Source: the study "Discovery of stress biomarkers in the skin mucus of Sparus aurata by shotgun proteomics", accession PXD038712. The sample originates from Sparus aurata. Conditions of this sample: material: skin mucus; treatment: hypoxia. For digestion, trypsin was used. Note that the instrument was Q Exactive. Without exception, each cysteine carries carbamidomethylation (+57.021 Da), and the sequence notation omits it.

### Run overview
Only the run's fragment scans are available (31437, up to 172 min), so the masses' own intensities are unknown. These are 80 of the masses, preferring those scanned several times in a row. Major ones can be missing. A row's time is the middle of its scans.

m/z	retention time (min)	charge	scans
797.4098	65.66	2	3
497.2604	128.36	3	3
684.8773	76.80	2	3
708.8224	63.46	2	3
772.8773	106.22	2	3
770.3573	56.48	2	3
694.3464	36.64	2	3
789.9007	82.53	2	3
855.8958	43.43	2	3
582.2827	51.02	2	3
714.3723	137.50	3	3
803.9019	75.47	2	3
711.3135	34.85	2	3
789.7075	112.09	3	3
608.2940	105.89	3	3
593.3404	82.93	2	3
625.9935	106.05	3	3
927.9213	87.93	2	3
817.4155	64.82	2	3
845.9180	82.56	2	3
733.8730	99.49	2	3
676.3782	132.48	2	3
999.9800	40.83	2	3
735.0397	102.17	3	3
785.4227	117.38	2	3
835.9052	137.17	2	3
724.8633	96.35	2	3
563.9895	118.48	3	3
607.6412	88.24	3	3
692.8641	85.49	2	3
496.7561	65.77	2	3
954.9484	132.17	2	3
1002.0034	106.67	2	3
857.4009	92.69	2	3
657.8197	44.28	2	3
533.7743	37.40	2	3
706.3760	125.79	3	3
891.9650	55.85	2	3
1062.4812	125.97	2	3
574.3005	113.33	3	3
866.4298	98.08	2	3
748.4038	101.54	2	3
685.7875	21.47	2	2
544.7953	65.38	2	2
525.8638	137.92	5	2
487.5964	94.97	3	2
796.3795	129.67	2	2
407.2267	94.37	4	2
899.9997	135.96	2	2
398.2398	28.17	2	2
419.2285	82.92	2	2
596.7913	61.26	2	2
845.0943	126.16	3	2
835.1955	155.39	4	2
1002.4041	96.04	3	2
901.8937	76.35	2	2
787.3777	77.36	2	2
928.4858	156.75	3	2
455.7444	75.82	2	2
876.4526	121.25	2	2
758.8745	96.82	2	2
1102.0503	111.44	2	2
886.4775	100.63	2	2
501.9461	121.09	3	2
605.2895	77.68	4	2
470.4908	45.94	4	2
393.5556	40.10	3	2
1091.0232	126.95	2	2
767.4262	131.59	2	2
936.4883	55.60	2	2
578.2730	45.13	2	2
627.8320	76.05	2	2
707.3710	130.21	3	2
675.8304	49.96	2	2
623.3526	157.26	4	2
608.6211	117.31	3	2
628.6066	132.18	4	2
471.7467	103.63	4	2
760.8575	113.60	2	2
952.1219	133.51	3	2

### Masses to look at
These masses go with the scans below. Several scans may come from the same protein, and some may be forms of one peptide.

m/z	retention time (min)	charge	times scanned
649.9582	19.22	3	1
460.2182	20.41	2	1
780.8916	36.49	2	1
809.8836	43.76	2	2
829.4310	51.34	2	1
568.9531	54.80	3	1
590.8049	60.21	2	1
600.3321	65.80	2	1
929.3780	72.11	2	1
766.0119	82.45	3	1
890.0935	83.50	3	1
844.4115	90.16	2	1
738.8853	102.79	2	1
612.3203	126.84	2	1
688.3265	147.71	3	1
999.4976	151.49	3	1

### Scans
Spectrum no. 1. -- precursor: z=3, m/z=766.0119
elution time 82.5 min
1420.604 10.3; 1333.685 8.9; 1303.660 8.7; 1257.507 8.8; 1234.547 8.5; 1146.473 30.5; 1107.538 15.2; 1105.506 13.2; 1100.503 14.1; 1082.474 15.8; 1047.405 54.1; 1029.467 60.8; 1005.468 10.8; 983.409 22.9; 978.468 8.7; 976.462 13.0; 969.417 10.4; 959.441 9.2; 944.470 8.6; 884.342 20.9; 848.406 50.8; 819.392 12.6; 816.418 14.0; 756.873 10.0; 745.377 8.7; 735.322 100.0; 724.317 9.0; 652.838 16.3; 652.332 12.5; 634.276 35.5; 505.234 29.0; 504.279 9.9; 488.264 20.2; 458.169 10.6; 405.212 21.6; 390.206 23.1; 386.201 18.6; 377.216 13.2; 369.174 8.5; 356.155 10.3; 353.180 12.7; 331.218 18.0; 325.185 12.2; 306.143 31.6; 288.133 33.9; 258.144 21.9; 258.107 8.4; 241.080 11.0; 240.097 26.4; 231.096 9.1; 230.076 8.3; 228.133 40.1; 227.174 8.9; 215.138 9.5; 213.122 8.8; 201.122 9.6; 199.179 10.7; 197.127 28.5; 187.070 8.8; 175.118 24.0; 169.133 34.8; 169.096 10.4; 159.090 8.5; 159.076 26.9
Annotated peaks:
175.12	y1 +R
390.21	y3 +QS
505.23	y4 +D
634.28	y5 +E
735.32	y6 +T
848.41	y7 +L
976.46	y8 +Q
1105.51	y9 +E
1234.55	y10 +E
1420.60	y12 +GE
159.08	b2 +AS
306.14	b3 +F
405.21	b4 +V
504.28	b5 +V
959.44	y8-NH3
288.13	b3-H2O
377.22	a4
Match: ASFVVEDQGEEEQLTEDQSR, 0.99
Protein: DDRGK domain-containing protein 1 (DDRGK1, A0A671U8C8)

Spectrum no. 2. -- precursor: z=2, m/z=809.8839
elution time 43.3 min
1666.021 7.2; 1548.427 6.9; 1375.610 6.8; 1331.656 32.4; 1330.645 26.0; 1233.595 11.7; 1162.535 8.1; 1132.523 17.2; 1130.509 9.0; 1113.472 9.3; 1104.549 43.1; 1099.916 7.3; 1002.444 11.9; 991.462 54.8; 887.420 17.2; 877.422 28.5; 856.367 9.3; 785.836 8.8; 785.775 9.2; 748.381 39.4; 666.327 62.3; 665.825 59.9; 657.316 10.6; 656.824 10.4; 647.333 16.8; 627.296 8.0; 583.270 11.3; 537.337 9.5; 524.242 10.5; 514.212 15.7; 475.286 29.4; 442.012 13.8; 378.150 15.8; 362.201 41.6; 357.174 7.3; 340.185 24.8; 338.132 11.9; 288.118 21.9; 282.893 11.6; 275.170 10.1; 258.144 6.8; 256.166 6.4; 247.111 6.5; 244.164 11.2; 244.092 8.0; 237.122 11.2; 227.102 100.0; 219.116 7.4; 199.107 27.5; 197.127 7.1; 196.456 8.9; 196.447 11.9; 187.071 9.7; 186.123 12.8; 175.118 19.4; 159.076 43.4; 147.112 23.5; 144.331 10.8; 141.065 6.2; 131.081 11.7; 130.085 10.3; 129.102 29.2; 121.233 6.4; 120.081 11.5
Annotated peaks: no assignments
Match: unidentified
Some peaks fit a peptide that may have been co-isolated: TGEPEINETGDISQK (2+), giving y1 147.11, b2 159.08, y2 275.17, b3 288.12, y3 362.20, y4 475.29, b5 514.21, b6 627.30, y6 647.33, y7 748.38, y8 877.42, y9 991.46, y10 1104.55, y11 1233.60, y12 1330.65

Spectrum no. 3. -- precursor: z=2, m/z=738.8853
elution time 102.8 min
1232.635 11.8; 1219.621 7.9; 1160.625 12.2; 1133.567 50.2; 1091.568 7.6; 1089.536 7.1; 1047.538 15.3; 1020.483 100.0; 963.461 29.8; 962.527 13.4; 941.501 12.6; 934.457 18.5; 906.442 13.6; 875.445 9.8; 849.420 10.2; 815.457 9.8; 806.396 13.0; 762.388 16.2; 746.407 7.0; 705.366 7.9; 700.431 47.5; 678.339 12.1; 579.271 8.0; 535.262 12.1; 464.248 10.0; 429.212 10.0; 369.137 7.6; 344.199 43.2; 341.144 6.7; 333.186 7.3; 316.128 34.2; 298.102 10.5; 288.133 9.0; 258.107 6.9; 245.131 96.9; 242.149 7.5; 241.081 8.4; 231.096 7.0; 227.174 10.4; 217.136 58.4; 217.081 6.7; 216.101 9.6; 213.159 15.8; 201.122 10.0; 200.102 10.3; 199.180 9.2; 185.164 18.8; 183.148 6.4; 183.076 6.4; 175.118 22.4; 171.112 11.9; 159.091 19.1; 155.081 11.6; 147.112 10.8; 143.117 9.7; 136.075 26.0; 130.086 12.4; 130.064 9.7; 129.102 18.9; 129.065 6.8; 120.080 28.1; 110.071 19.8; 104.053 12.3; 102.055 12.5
Annotated peaks:
175.12	y1 +R
333.19	y3 +SA
535.26	y5 +AM
705.37	y7 +GI
762.39	y8 +G
849.42	y9 +S
906.44	y10 +G
963.46	y11 +G
1020.48	y12 +G
1133.57	y13 +L
1232.64	y14 +V
245.13	b2 +ML
344.20	b3 +V
217.14	a2
143.12	internal LG-CO
171.11	internal LG
185.16	internal LV-CO
213.16	internal LV
242.15	internal GIA
104.05	M immonium
Match: MLVLGGGSGGIAMSAR, 0.99
Protein: Sulfide:quinone oxidoreductase, mitochondrial (SQOR, A0A671WFM4)

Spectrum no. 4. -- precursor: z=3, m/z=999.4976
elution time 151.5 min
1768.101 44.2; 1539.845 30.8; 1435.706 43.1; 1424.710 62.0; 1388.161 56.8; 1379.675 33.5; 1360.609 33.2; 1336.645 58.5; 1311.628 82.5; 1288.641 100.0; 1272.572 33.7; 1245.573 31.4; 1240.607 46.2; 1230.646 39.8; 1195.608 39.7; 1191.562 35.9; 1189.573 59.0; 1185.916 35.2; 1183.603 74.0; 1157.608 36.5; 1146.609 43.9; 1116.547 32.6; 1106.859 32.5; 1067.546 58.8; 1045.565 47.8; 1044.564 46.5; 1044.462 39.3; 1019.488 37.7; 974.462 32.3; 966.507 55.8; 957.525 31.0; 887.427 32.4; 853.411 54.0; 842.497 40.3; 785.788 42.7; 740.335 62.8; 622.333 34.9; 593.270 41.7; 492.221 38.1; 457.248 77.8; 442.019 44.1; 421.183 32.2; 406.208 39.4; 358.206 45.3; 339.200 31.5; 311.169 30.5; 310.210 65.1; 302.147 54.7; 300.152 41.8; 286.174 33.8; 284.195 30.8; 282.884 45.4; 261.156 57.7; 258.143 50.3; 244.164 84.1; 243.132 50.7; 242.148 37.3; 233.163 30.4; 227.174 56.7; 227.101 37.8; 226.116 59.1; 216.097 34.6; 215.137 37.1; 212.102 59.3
Annotated peaks:
261.16	y2 +NK
421.18	y3 +C
492.22	y4 +A
593.27	y5 +T
740.34	y6 +F
853.41	y7 +L
966.51	y8 +L
1067.55	y9 +T
1195.61	y10 +Q
1272.57	b10
302.15	b5-H2O²⁺
Match: MKFDVFEDFISPTTAAQTLLFTACNK at M+1, 0.90
Protein: Importin 7 (IPO7, A0A671WA35)

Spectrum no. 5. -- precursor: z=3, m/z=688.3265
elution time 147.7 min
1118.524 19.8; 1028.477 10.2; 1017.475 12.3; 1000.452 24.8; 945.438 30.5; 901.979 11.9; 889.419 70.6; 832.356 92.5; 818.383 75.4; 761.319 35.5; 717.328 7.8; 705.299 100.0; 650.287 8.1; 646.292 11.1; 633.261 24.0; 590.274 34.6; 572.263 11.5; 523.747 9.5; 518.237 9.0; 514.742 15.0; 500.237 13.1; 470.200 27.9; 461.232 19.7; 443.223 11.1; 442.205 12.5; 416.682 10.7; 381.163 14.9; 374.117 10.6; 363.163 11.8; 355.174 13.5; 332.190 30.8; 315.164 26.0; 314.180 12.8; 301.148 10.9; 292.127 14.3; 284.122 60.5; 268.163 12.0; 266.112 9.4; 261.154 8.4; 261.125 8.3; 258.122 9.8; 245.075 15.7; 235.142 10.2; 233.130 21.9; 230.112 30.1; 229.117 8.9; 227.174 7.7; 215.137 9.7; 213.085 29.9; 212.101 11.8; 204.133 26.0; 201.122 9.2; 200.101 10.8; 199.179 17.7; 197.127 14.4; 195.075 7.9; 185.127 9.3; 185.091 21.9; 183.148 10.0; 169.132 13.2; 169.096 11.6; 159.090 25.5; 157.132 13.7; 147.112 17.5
Annotated peaks:
147.11	y1 +K
204.13	y2 +G
332.19	y3 +Q
461.23	y4 +E
590.27	y5 +E
705.30	y6 +D
818.38	y7 +L
889.42	y8 +A
1017.48	y9 +Q
1118.52	y10 +T
213.09	b2 +DP
284.12	b3 +A
470.20	b4 +W
633.26	b5 +Y
761.32	b6 +Q
832.36	b7 +A
945.44	b8 +L
314.18	y3-H2O
315.16	y3-NH3
443.22	y4-H2O
572.26	y5-H2O
1000.45	y9-NH3
500.24	y9-H2O²⁺
195.08	b2-H2O
266.11	b3-H2O
1028.48	b9-H2O
185.09	a2
442.21	a4
157.13	internal AL-CO
169.10	internal PA
185.13	internal AL
197.13	internal LT-H2O
200.10	internal QA
201.12	internal LD-CO
212.10	internal TQ-H2O
215.14	internal LT
229.12	internal LD
230.11	internal TQ
245.08	internal DE
258.12	internal AW
292.13	internal YQ
301.15	internal TQA
355.17	internal PAW
363.16	internal YQA
374.12	internal DEE
518.24	internal PAWY
646.29	internal PAWYQ
717.33	internal PAWYQA
159.09	W immonium
Match: DPAWYQALTQALDEEQGK, 0.99
Protein: Importin 7 (IPO7, A0A671WA35)

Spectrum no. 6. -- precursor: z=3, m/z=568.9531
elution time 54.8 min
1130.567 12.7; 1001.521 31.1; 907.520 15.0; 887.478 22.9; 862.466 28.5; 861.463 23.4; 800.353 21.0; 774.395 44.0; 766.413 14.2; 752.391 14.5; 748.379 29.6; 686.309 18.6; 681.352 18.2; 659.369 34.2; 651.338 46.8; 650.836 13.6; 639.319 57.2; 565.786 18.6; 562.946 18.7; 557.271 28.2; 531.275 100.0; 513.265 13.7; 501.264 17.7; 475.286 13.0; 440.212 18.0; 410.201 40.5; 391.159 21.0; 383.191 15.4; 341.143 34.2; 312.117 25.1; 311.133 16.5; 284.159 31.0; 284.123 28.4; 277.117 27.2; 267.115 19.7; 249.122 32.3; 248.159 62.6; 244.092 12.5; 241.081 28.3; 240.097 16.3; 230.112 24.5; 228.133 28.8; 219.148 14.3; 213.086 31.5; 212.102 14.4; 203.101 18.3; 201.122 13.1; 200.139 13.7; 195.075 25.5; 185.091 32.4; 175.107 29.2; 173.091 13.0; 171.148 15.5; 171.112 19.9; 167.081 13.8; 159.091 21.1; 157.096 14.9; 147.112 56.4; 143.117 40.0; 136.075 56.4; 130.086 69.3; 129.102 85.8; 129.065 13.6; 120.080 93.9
Annotated peaks:
147.11	y1 +K
248.16	y2 +T
531.28	y5 +PGE
659.37	y6 +K
774.40	y7 +D
887.48	y8 +L
1001.52	y9 +N
501.26	y9²⁺
1130.57	y10 +E
565.79	y10²⁺
639.32	y11²⁺ +F
129.10	y1-H2O
130.09	y1-NH3
513.27	y5-H2O
240.10	b2-H2O
241.08	b2-NH3
311.13	b3-H2O
312.12	b3-NH3
410.20	b4-H2O
557.27	b5-H2O
686.31	b6-H2O
800.35	b7-H2O
230.11	a2
562.95	parent-H2O³⁺
143.12	internal AV-CO
171.11	internal AV
200.14	internal NL-CO
228.13	internal NL
244.09	internal EN
249.12	internal FE-CO
277.12	internal FE
284.12	internal PGE
391.16	internal FEN
120.08	F immonium
Match: QEAVFENLDKPGETK, 0.99
Protein: Sulfide:quinone oxidoreductase, mitochondrial (SQOR, A0A671WFM4)

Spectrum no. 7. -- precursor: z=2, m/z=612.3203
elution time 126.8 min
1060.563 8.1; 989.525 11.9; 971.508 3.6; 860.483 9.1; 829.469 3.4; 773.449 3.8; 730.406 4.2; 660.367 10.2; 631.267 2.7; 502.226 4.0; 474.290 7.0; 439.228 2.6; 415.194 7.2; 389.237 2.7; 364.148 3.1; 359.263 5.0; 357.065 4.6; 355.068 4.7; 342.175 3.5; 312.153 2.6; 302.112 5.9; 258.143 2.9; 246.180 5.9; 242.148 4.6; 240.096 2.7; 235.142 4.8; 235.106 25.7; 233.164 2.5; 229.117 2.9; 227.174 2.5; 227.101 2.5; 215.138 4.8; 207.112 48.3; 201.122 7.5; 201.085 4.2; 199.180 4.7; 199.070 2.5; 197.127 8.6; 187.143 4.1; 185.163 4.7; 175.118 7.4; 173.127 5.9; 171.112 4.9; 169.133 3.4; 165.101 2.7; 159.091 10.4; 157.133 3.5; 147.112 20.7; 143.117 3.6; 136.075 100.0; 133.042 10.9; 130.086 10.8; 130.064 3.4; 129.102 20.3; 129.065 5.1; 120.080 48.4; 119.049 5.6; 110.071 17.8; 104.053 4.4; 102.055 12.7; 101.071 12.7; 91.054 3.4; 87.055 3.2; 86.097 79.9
Annotated peaks:
147.11	y1 +K
246.18	y2 +V
359.26	y3 +I
474.29	y4 +D
660.37	y5 +W
773.45	y6 +L
860.48	y7 +S
989.53	y8 +E
1060.56	y9 +A
235.11	b2 +YA
364.15	b3 +E
129.10	y1-H2O
130.09	y1-NH3
971.51	y8-H2O
207.11	a2
173.13	internal SL-CO
201.09	internal AE
201.12	internal SL
229.12	internal DI
302.11	internal WD
415.19	internal LWD
502.23	internal SLWD
86.10	L/I immonium
102.06	E immonium
136.08	Y immonium
159.09	W immonium
Match: YAESLWDIVK, 0.99
Protein: Sulfide:quinone oxidoreductase, mitochondrial (SQOR, A0A671WFM4)

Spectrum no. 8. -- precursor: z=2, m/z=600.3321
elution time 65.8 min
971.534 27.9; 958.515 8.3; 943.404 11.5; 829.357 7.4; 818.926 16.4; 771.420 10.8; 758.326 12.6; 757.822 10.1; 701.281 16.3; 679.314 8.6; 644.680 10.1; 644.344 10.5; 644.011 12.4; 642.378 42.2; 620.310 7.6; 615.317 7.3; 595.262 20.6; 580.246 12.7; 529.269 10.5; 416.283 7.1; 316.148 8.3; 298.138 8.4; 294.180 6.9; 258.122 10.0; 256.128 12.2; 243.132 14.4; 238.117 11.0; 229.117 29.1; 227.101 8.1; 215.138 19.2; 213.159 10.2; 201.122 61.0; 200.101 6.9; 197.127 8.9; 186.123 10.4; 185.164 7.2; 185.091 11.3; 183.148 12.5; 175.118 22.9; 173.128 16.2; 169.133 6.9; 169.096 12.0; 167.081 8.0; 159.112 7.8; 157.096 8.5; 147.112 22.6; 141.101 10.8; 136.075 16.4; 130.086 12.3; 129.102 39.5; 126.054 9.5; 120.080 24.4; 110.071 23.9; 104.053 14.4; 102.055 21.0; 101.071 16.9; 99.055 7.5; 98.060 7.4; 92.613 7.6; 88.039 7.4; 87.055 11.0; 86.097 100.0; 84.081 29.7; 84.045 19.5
Annotated peaks:
147.11	y1 +K
416.28	y4 +IGV
642.38	y6 +PE
771.42	y7 +E
971.53	y9 +SL
229.12	b2 +VE
316.15	b3 +S
129.10	y1-H2O
130.09	y1-NH3
298.14	b3-H2O
201.12	a2
84.05	E-H2O immonium
84.08	K-NH3 immonium
86.10	L/I immonium
102.06	E immonium
Match: VESLEPEIGVK, 0.99
Protein: Trichohyalin-like (LOC115580185, A0A671TIU8)

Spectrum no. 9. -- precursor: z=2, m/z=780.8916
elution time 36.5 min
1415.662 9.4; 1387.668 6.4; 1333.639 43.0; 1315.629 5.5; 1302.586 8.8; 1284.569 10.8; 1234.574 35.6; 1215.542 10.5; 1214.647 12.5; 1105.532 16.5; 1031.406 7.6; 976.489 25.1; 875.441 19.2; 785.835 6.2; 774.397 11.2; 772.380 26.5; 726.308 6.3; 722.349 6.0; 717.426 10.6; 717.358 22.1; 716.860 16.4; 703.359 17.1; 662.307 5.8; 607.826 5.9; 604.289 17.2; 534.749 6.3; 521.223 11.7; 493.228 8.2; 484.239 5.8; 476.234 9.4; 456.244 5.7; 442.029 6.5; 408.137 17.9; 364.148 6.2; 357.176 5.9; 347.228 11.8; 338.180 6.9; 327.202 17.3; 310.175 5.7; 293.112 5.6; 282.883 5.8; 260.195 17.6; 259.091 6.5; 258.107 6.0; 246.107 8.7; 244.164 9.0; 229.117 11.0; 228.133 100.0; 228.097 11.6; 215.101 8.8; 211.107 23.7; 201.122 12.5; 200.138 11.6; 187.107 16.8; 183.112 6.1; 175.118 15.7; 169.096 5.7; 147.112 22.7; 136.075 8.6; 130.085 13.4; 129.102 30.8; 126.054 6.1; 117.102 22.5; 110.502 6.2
Annotated peaks:
147.11	y1 +K
476.23	y4 +EEA
604.29	y5 +Q
703.36	y6 +V
774.40	y7 +A
875.44	y8 +T
976.49	y9 +T
1105.53	y10 +E
1234.57	y11 +E
1333.64	y12 +V
228.13	b2 +VQ
327.20	b3 +V
456.24	b4 +E
129.10	y1-H2O
130.09	y1-NH3
201.12	y2-NH3
1315.63	y12-H2O
722.35	y13-H2O²⁺
211.11	b2-NH3
310.18	b3-NH3
200.14	a2
772.38	parent-NH3²⁺
229.12	internal VE
258.11	internal QE
259.09	internal EE
357.18	internal QVE
Match: VQVEETTAVQEEAK, 0.99
Protein: Trichohyalin-like (LOC115580185, A0A671TIU8)

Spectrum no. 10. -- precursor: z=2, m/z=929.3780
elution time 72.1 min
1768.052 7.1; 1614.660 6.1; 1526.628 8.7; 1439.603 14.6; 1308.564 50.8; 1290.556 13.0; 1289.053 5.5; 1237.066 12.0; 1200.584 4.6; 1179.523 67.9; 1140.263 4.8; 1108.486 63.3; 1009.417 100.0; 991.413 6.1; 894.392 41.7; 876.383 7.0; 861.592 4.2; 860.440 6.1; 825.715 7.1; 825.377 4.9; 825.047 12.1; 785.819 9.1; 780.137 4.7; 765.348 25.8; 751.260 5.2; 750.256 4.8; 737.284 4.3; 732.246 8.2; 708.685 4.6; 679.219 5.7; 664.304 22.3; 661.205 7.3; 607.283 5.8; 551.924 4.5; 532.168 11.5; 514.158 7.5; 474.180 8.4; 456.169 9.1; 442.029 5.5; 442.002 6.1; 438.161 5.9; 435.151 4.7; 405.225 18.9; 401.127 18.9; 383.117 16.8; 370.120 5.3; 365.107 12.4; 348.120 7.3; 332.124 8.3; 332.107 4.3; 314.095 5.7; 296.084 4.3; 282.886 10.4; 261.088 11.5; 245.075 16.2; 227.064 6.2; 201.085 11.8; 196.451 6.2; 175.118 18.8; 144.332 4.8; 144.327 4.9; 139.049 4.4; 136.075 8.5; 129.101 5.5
Annotated peaks:
175.12	y1 +R
405.23	y3 +MV
607.28	y5 +SD
664.30	y6 +G
765.35	y7 +T
894.39	y8 +E
1009.42	y9 +D
1108.49	y10 +V
1179.52	y11 +A
1308.56	y12 +E
1439.60	y13 +M
1526.63	y14 +S
245.08	b2 +ED
332.11	b3 +S
679.22	b6 +SME
750.26	b7 +A
876.38	y8-H2O
991.41	y9-H2O
1290.56	y12-H2O
227.06	b2-H2O
314.10	b3-H2O
401.13	b4-H2O
532.17	b5-H2O
661.21	b6-H2O
732.25	b7-H2O
201.09	internal EA
261.09	internal ME
332.12	internal MEA
348.12	internal SME
435.15	internal SSME
Match: EDSSMEAVDETGSDMVR, 0.99
Protein: Trichohyalin-like (LOC115580185, A0A671TIU8)

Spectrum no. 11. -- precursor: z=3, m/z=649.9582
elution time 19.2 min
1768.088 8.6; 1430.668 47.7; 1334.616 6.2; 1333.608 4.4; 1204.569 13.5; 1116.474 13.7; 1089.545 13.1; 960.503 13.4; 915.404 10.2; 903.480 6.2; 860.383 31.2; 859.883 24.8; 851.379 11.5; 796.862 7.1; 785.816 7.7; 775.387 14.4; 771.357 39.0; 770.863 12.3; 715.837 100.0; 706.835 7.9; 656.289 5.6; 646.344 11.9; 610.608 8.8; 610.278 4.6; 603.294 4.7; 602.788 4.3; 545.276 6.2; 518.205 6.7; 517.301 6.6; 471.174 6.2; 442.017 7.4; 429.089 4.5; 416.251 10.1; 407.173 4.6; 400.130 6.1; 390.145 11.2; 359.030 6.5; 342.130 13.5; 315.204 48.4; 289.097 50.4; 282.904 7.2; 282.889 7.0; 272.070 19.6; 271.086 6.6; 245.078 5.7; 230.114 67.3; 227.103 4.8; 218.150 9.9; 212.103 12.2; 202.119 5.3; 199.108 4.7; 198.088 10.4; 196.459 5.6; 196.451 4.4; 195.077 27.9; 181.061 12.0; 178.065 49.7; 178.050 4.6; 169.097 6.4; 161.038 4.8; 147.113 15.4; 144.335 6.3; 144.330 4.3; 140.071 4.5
Annotated peaks:
147.11	y1 +K
218.15	y2 +A
315.20	y3 +P
416.25	y4 +T
517.30	y5 +T
646.34	y6 +E
775.39	y7 +E
903.48	y8 +K
960.50	y9 +G
1089.55	y10 +E
545.28	y10²⁺
1204.57	y11 +D
602.79	y11²⁺
1333.61	y12 +E
1430.67	y13 +P
715.84	y13²⁺
859.88	y15²⁺ +CQ
230.11	b2 +TQ
390.15	b3 +C
518.21	b4 +Q
706.84	y13-H2O²⁺
770.86	y14-H2O²⁺
771.36	y14-NH3²⁺
915.40	y16-NH3²⁺
212.10	b2-H2O
202.12	a2
169.10	internal PA
199.11	internal TP
227.10	internal PE
245.08	internal ED
289.10	internal QC
342.13	internal PED
471.17	internal PEDE
656.29	internal PEDEGK
603.29	y11²⁺+i
860.38	y15²⁺+i
1334.62	y12+i
Match: TQCQPEDEGKEETTPAK, 0.99
Protein: Trichohyalin-like (LOC115580185, A0A671TIU8)

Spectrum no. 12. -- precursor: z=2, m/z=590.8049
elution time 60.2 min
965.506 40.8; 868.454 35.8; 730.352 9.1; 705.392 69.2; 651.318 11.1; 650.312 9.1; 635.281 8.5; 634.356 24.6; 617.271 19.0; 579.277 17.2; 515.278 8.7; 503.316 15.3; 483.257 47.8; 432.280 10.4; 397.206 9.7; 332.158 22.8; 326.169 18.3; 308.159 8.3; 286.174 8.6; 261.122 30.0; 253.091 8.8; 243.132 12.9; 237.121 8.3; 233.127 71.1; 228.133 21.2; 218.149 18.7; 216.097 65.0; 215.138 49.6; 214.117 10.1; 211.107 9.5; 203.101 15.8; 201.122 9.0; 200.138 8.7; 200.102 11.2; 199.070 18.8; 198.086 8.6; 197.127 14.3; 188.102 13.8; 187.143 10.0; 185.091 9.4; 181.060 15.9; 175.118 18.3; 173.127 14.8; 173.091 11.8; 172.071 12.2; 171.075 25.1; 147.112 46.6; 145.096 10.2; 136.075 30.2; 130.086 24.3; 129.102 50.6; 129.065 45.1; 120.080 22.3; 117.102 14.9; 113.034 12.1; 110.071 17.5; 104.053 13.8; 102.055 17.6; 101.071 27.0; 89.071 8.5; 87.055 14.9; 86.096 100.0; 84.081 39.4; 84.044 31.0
Annotated peaks:
147.11	y1 +K
218.15	y2 +A
432.28	y4 +TI
503.32	y5 +A
634.36	y6 +M
705.39	y7 +A
868.45	y8 +Y
965.51	y9 +P
483.26	y9²⁺
216.10	b2 +TN
129.10	y1-H2O
130.09	y1-NH3
200.14	y2-H2O
201.12	y2-NH3
198.09	b2-H2O
199.07	b2-NH3
188.10	a2
145.10	internal AT-CO
173.09	internal AT
187.14	internal TI-CO
197.13	internal TI-H2O
215.14	internal TI
233.13	internal PY-CO
261.12	internal PY
286.17	internal ATI
332.16	internal PYA
635.28	internal PYAMAT
84.08	K-NH3 immonium
86.10	L/I immonium
87.06	N immonium
104.05	M immonium
136.08	Y immonium
Match: TNPYAMATIAK, 0.99
Protein: phosphoenolpyruvate carboxykinase (GTP) (LOC115570473, A0A671VLK4)

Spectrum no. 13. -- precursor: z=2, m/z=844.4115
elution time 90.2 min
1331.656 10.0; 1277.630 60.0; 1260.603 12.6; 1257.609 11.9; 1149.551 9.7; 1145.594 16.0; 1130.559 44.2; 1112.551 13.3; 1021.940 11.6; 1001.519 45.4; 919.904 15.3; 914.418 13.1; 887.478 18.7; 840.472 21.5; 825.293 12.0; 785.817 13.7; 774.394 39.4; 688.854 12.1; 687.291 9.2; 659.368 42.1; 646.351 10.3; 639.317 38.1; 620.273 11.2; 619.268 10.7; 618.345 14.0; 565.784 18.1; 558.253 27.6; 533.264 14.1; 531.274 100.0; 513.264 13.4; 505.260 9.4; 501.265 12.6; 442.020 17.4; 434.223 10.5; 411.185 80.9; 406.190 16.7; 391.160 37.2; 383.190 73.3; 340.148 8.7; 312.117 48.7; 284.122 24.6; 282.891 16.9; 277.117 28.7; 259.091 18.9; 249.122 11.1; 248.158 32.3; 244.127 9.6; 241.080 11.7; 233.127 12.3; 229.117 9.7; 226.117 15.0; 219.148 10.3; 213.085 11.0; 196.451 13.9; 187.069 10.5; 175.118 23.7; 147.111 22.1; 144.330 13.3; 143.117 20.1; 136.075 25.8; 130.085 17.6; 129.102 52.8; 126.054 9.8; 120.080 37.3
Against scan 6, the neutral mass is about 17.03 Da lighter. The peaks in common include scan 6's y6, y7, y8, y9, y9²⁺, y10, y10²⁺ and y11²⁺.
Annotated peaks:
147.11	y1 +K
248.16	y2 +T
434.22	y4 +GE
531.27	y5 +P
659.37	y6 +K
774.39	y7 +D
887.48	y8 +L
1001.52	y9 +N
501.27	y9²⁺
1130.56	y10 +E
565.78	y10²⁺
1277.63	y11 +F
639.32	y11²⁺
688.85	y12²⁺ +V
241.08	b2 +[Gln->pyro-Glu]-QE
312.12	b3 +A
411.19	b4 +V
558.25	b5 +F
687.29	b6 +E
914.42	b8 +NL
129.10	y1-H2O
130.09	y1-NH3
513.26	y5-H2O
1112.55	y10-H2O
1260.60	y11-NH3
213.09	a2
284.12	a3
383.19	a4
187.07	internal GE
229.12	internal LD
244.13	internal DK
249.12	internal FE-CO
277.12	internal FE
391.16	internal FEN
120.08	F immonium
Match: [Gln->pyro-Glu]-QEAVFENLDKPGETK, 0.99
Protein: Sulfide:quinone oxidoreductase, mitochondrial (SQOR, A0A671WFM4)

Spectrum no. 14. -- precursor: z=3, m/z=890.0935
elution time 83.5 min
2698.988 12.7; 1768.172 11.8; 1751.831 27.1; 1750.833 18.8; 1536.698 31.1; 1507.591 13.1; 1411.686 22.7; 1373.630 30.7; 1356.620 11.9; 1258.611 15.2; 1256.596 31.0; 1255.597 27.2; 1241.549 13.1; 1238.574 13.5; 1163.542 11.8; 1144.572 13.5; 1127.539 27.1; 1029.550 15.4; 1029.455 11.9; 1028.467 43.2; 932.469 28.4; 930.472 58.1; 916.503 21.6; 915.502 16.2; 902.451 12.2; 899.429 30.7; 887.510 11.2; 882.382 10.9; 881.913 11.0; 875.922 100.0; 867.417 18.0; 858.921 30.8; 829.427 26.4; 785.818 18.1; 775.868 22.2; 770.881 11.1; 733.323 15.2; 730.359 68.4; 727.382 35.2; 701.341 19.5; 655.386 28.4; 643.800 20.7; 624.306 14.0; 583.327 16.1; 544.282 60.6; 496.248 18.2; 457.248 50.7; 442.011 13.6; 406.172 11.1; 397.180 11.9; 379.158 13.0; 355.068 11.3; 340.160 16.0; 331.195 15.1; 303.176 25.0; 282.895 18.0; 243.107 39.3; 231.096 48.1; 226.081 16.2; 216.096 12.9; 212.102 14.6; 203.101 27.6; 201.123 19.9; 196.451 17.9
Annotated peaks:
583.33	y5
727.38	y7 +GS
899.43	y9 +GD
1028.47	y10 +E
1127.54	y11 +V
1255.60	y12 +Q
1411.69	y14 +GV
1750.83	y17 +PNQ
875.92	y17²⁺
932.47	y18²⁺ +I
231.10	b2 +TE
1238.57	y12-NH3
867.42	y17-NH3²⁺
1751.83	b16-H2O
203.10	a2
340.16	internal PNQ
397.18	internal PNQG
496.25	internal PNQGV
624.31	internal PNQGVQ
1256.60	y12+i
Match: TELSNMEIPNQGVQVEGDGSSHAIR, 0.90
Protein: Mediator of RNA polymerase II transcription subunit 14 (MED14, A0A671XWN0)

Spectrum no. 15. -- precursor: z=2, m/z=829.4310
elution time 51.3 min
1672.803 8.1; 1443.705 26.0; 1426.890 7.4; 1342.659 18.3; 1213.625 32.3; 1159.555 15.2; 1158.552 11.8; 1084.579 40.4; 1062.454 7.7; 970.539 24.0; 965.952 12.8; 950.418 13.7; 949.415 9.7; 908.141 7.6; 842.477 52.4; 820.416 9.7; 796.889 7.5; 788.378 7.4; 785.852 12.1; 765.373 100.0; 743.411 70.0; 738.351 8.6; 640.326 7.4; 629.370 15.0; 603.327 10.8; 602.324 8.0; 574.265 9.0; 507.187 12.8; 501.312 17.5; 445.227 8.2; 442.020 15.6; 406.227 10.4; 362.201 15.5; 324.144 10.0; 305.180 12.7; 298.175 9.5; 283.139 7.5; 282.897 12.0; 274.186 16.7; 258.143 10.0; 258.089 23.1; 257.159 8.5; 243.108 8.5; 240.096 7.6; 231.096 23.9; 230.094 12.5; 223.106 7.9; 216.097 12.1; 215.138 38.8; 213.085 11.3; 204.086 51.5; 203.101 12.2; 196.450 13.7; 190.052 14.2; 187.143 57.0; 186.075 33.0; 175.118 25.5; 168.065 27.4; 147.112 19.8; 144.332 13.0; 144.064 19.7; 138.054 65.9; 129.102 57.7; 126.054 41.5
Annotated peaks:
175.12	y1 +R
274.19	y2 +V
501.31	y4 +NI
629.37	y5 +Q
743.41	y6 +N
842.48	y7 +V
970.54	y8 +Q
1084.58	y9 +N
1213.63	y10 +E
1342.66	y11 +E
1443.71	y12 +T
215.14	b2 +TL
445.23	b4 +TE
574.27	b5 +E
257.16	y2-NH3
298.18	b3-H2O
187.14	a2
820.42	parent-H2O²⁺
Match: TLTEENQVNQNIVR, 0.99
Protein: RB1-inducible coiled-coil protein 1 (RB1CC1, A0A671UJ11)

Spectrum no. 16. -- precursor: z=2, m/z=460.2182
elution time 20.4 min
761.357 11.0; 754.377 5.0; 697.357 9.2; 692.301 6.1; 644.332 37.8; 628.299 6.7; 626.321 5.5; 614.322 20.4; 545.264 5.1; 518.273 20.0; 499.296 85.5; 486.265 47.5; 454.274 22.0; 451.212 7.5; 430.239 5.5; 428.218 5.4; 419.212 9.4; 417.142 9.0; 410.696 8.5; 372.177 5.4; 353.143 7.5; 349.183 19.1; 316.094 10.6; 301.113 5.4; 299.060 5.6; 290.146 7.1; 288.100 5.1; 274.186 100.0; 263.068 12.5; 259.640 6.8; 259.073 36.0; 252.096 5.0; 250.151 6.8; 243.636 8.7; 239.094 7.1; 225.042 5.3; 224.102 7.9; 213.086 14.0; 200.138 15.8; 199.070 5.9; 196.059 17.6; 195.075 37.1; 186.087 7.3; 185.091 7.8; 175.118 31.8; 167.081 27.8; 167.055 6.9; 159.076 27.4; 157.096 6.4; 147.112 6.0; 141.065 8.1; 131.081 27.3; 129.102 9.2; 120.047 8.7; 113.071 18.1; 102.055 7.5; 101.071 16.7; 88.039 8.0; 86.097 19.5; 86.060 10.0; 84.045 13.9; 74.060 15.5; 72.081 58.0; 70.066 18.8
Annotated peaks:
175.12	y1 +R
499.30	y4 +PNL
250.15	y4²⁺
614.32	y5 +D
761.36	y6 +M[Oxidation]
159.08	b2 +GT
697.36	y6-CH4SO
372.18	y6-H2O²⁺
141.07	b2-H2O
288.10	b3-H2O
131.08	a2
428.22	parent-CH4SO²⁺
451.21	parent-H2O²⁺
70.07	P immonium
74.06	T immonium
86.10	L/I immonium
88.04	D immonium
Match: GTM[Oxidation]DPNLR, 0.95
Protein: Importin 7 (IPO7, A0A671WA35)

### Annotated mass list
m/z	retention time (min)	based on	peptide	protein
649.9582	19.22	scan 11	TQCQPEDEGKEETTPAK	Trichohyalin-like (A0A671TIU8)
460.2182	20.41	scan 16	GTM[Oxidation]DPNLR	IPO7
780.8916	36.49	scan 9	VQVEETTAVQEEAK	Trichohyalin-like (A0A671TIU8)
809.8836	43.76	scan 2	unknown	-
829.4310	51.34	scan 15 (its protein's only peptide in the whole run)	TLTEENQVNQNIVR	RB1CC1 (rests on one peptide)
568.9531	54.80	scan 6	QEAVFENLDKPGETK	SQOR
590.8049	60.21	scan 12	TNPYAMATIAK	phosphoenolpyruvate carboxykinase (GTP) (A0A671VLK4)
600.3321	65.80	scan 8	VESLEPEIGVK	Trichohyalin-like (A0A671TIU8)
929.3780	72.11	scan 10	EDSSMEAVDETGSDMVR	Trichohyalin-like (A0A671TIU8)
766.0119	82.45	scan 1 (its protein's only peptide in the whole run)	ASFVVEDQGEEEQLTEDQSR	DDRGK1 (rests on one peptide)
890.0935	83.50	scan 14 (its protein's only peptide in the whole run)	TELSNMEIPNQGVQVEGDGSSHAIR	MED14 (rests on one peptide)
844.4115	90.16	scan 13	[Gln->pyro-Glu]-QEAVFENLDKPGETK	SQOR
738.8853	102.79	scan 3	MLVLGGGSGGIAMSAR	SQOR
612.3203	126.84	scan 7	YAESLWDIVK	SQOR
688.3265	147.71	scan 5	DPAWYQALTQALDEEQGK	IPO7
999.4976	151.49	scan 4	MKFDVFEDFISPTTAAQTLLFTACNK at M+1	IPO7

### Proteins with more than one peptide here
- Scans 3, 6, 7 and 13: 3 peptides of Sulfide:quinone oxidoreductase, mitochondrial (SQOR, A0A671WFM4). These scans cover residues 104-119, 300-309 and 329-343 of its 508 residues.
- Scans 4, 5 and 16: 3 peptides of Importin 7 (IPO7, A0A671WA35). These scans cover residues 12-19, 378-403 and 974-991 of its 1051 residues.
- Scans 8, 9, 10 and 11: 4 peptides of Trichohyalin-like (LOC115580185, A0A671TIU8). These scans cover residues 1600-1610, 2217-2233, 2235-2248 and 2399-2415 of its 2747 residues.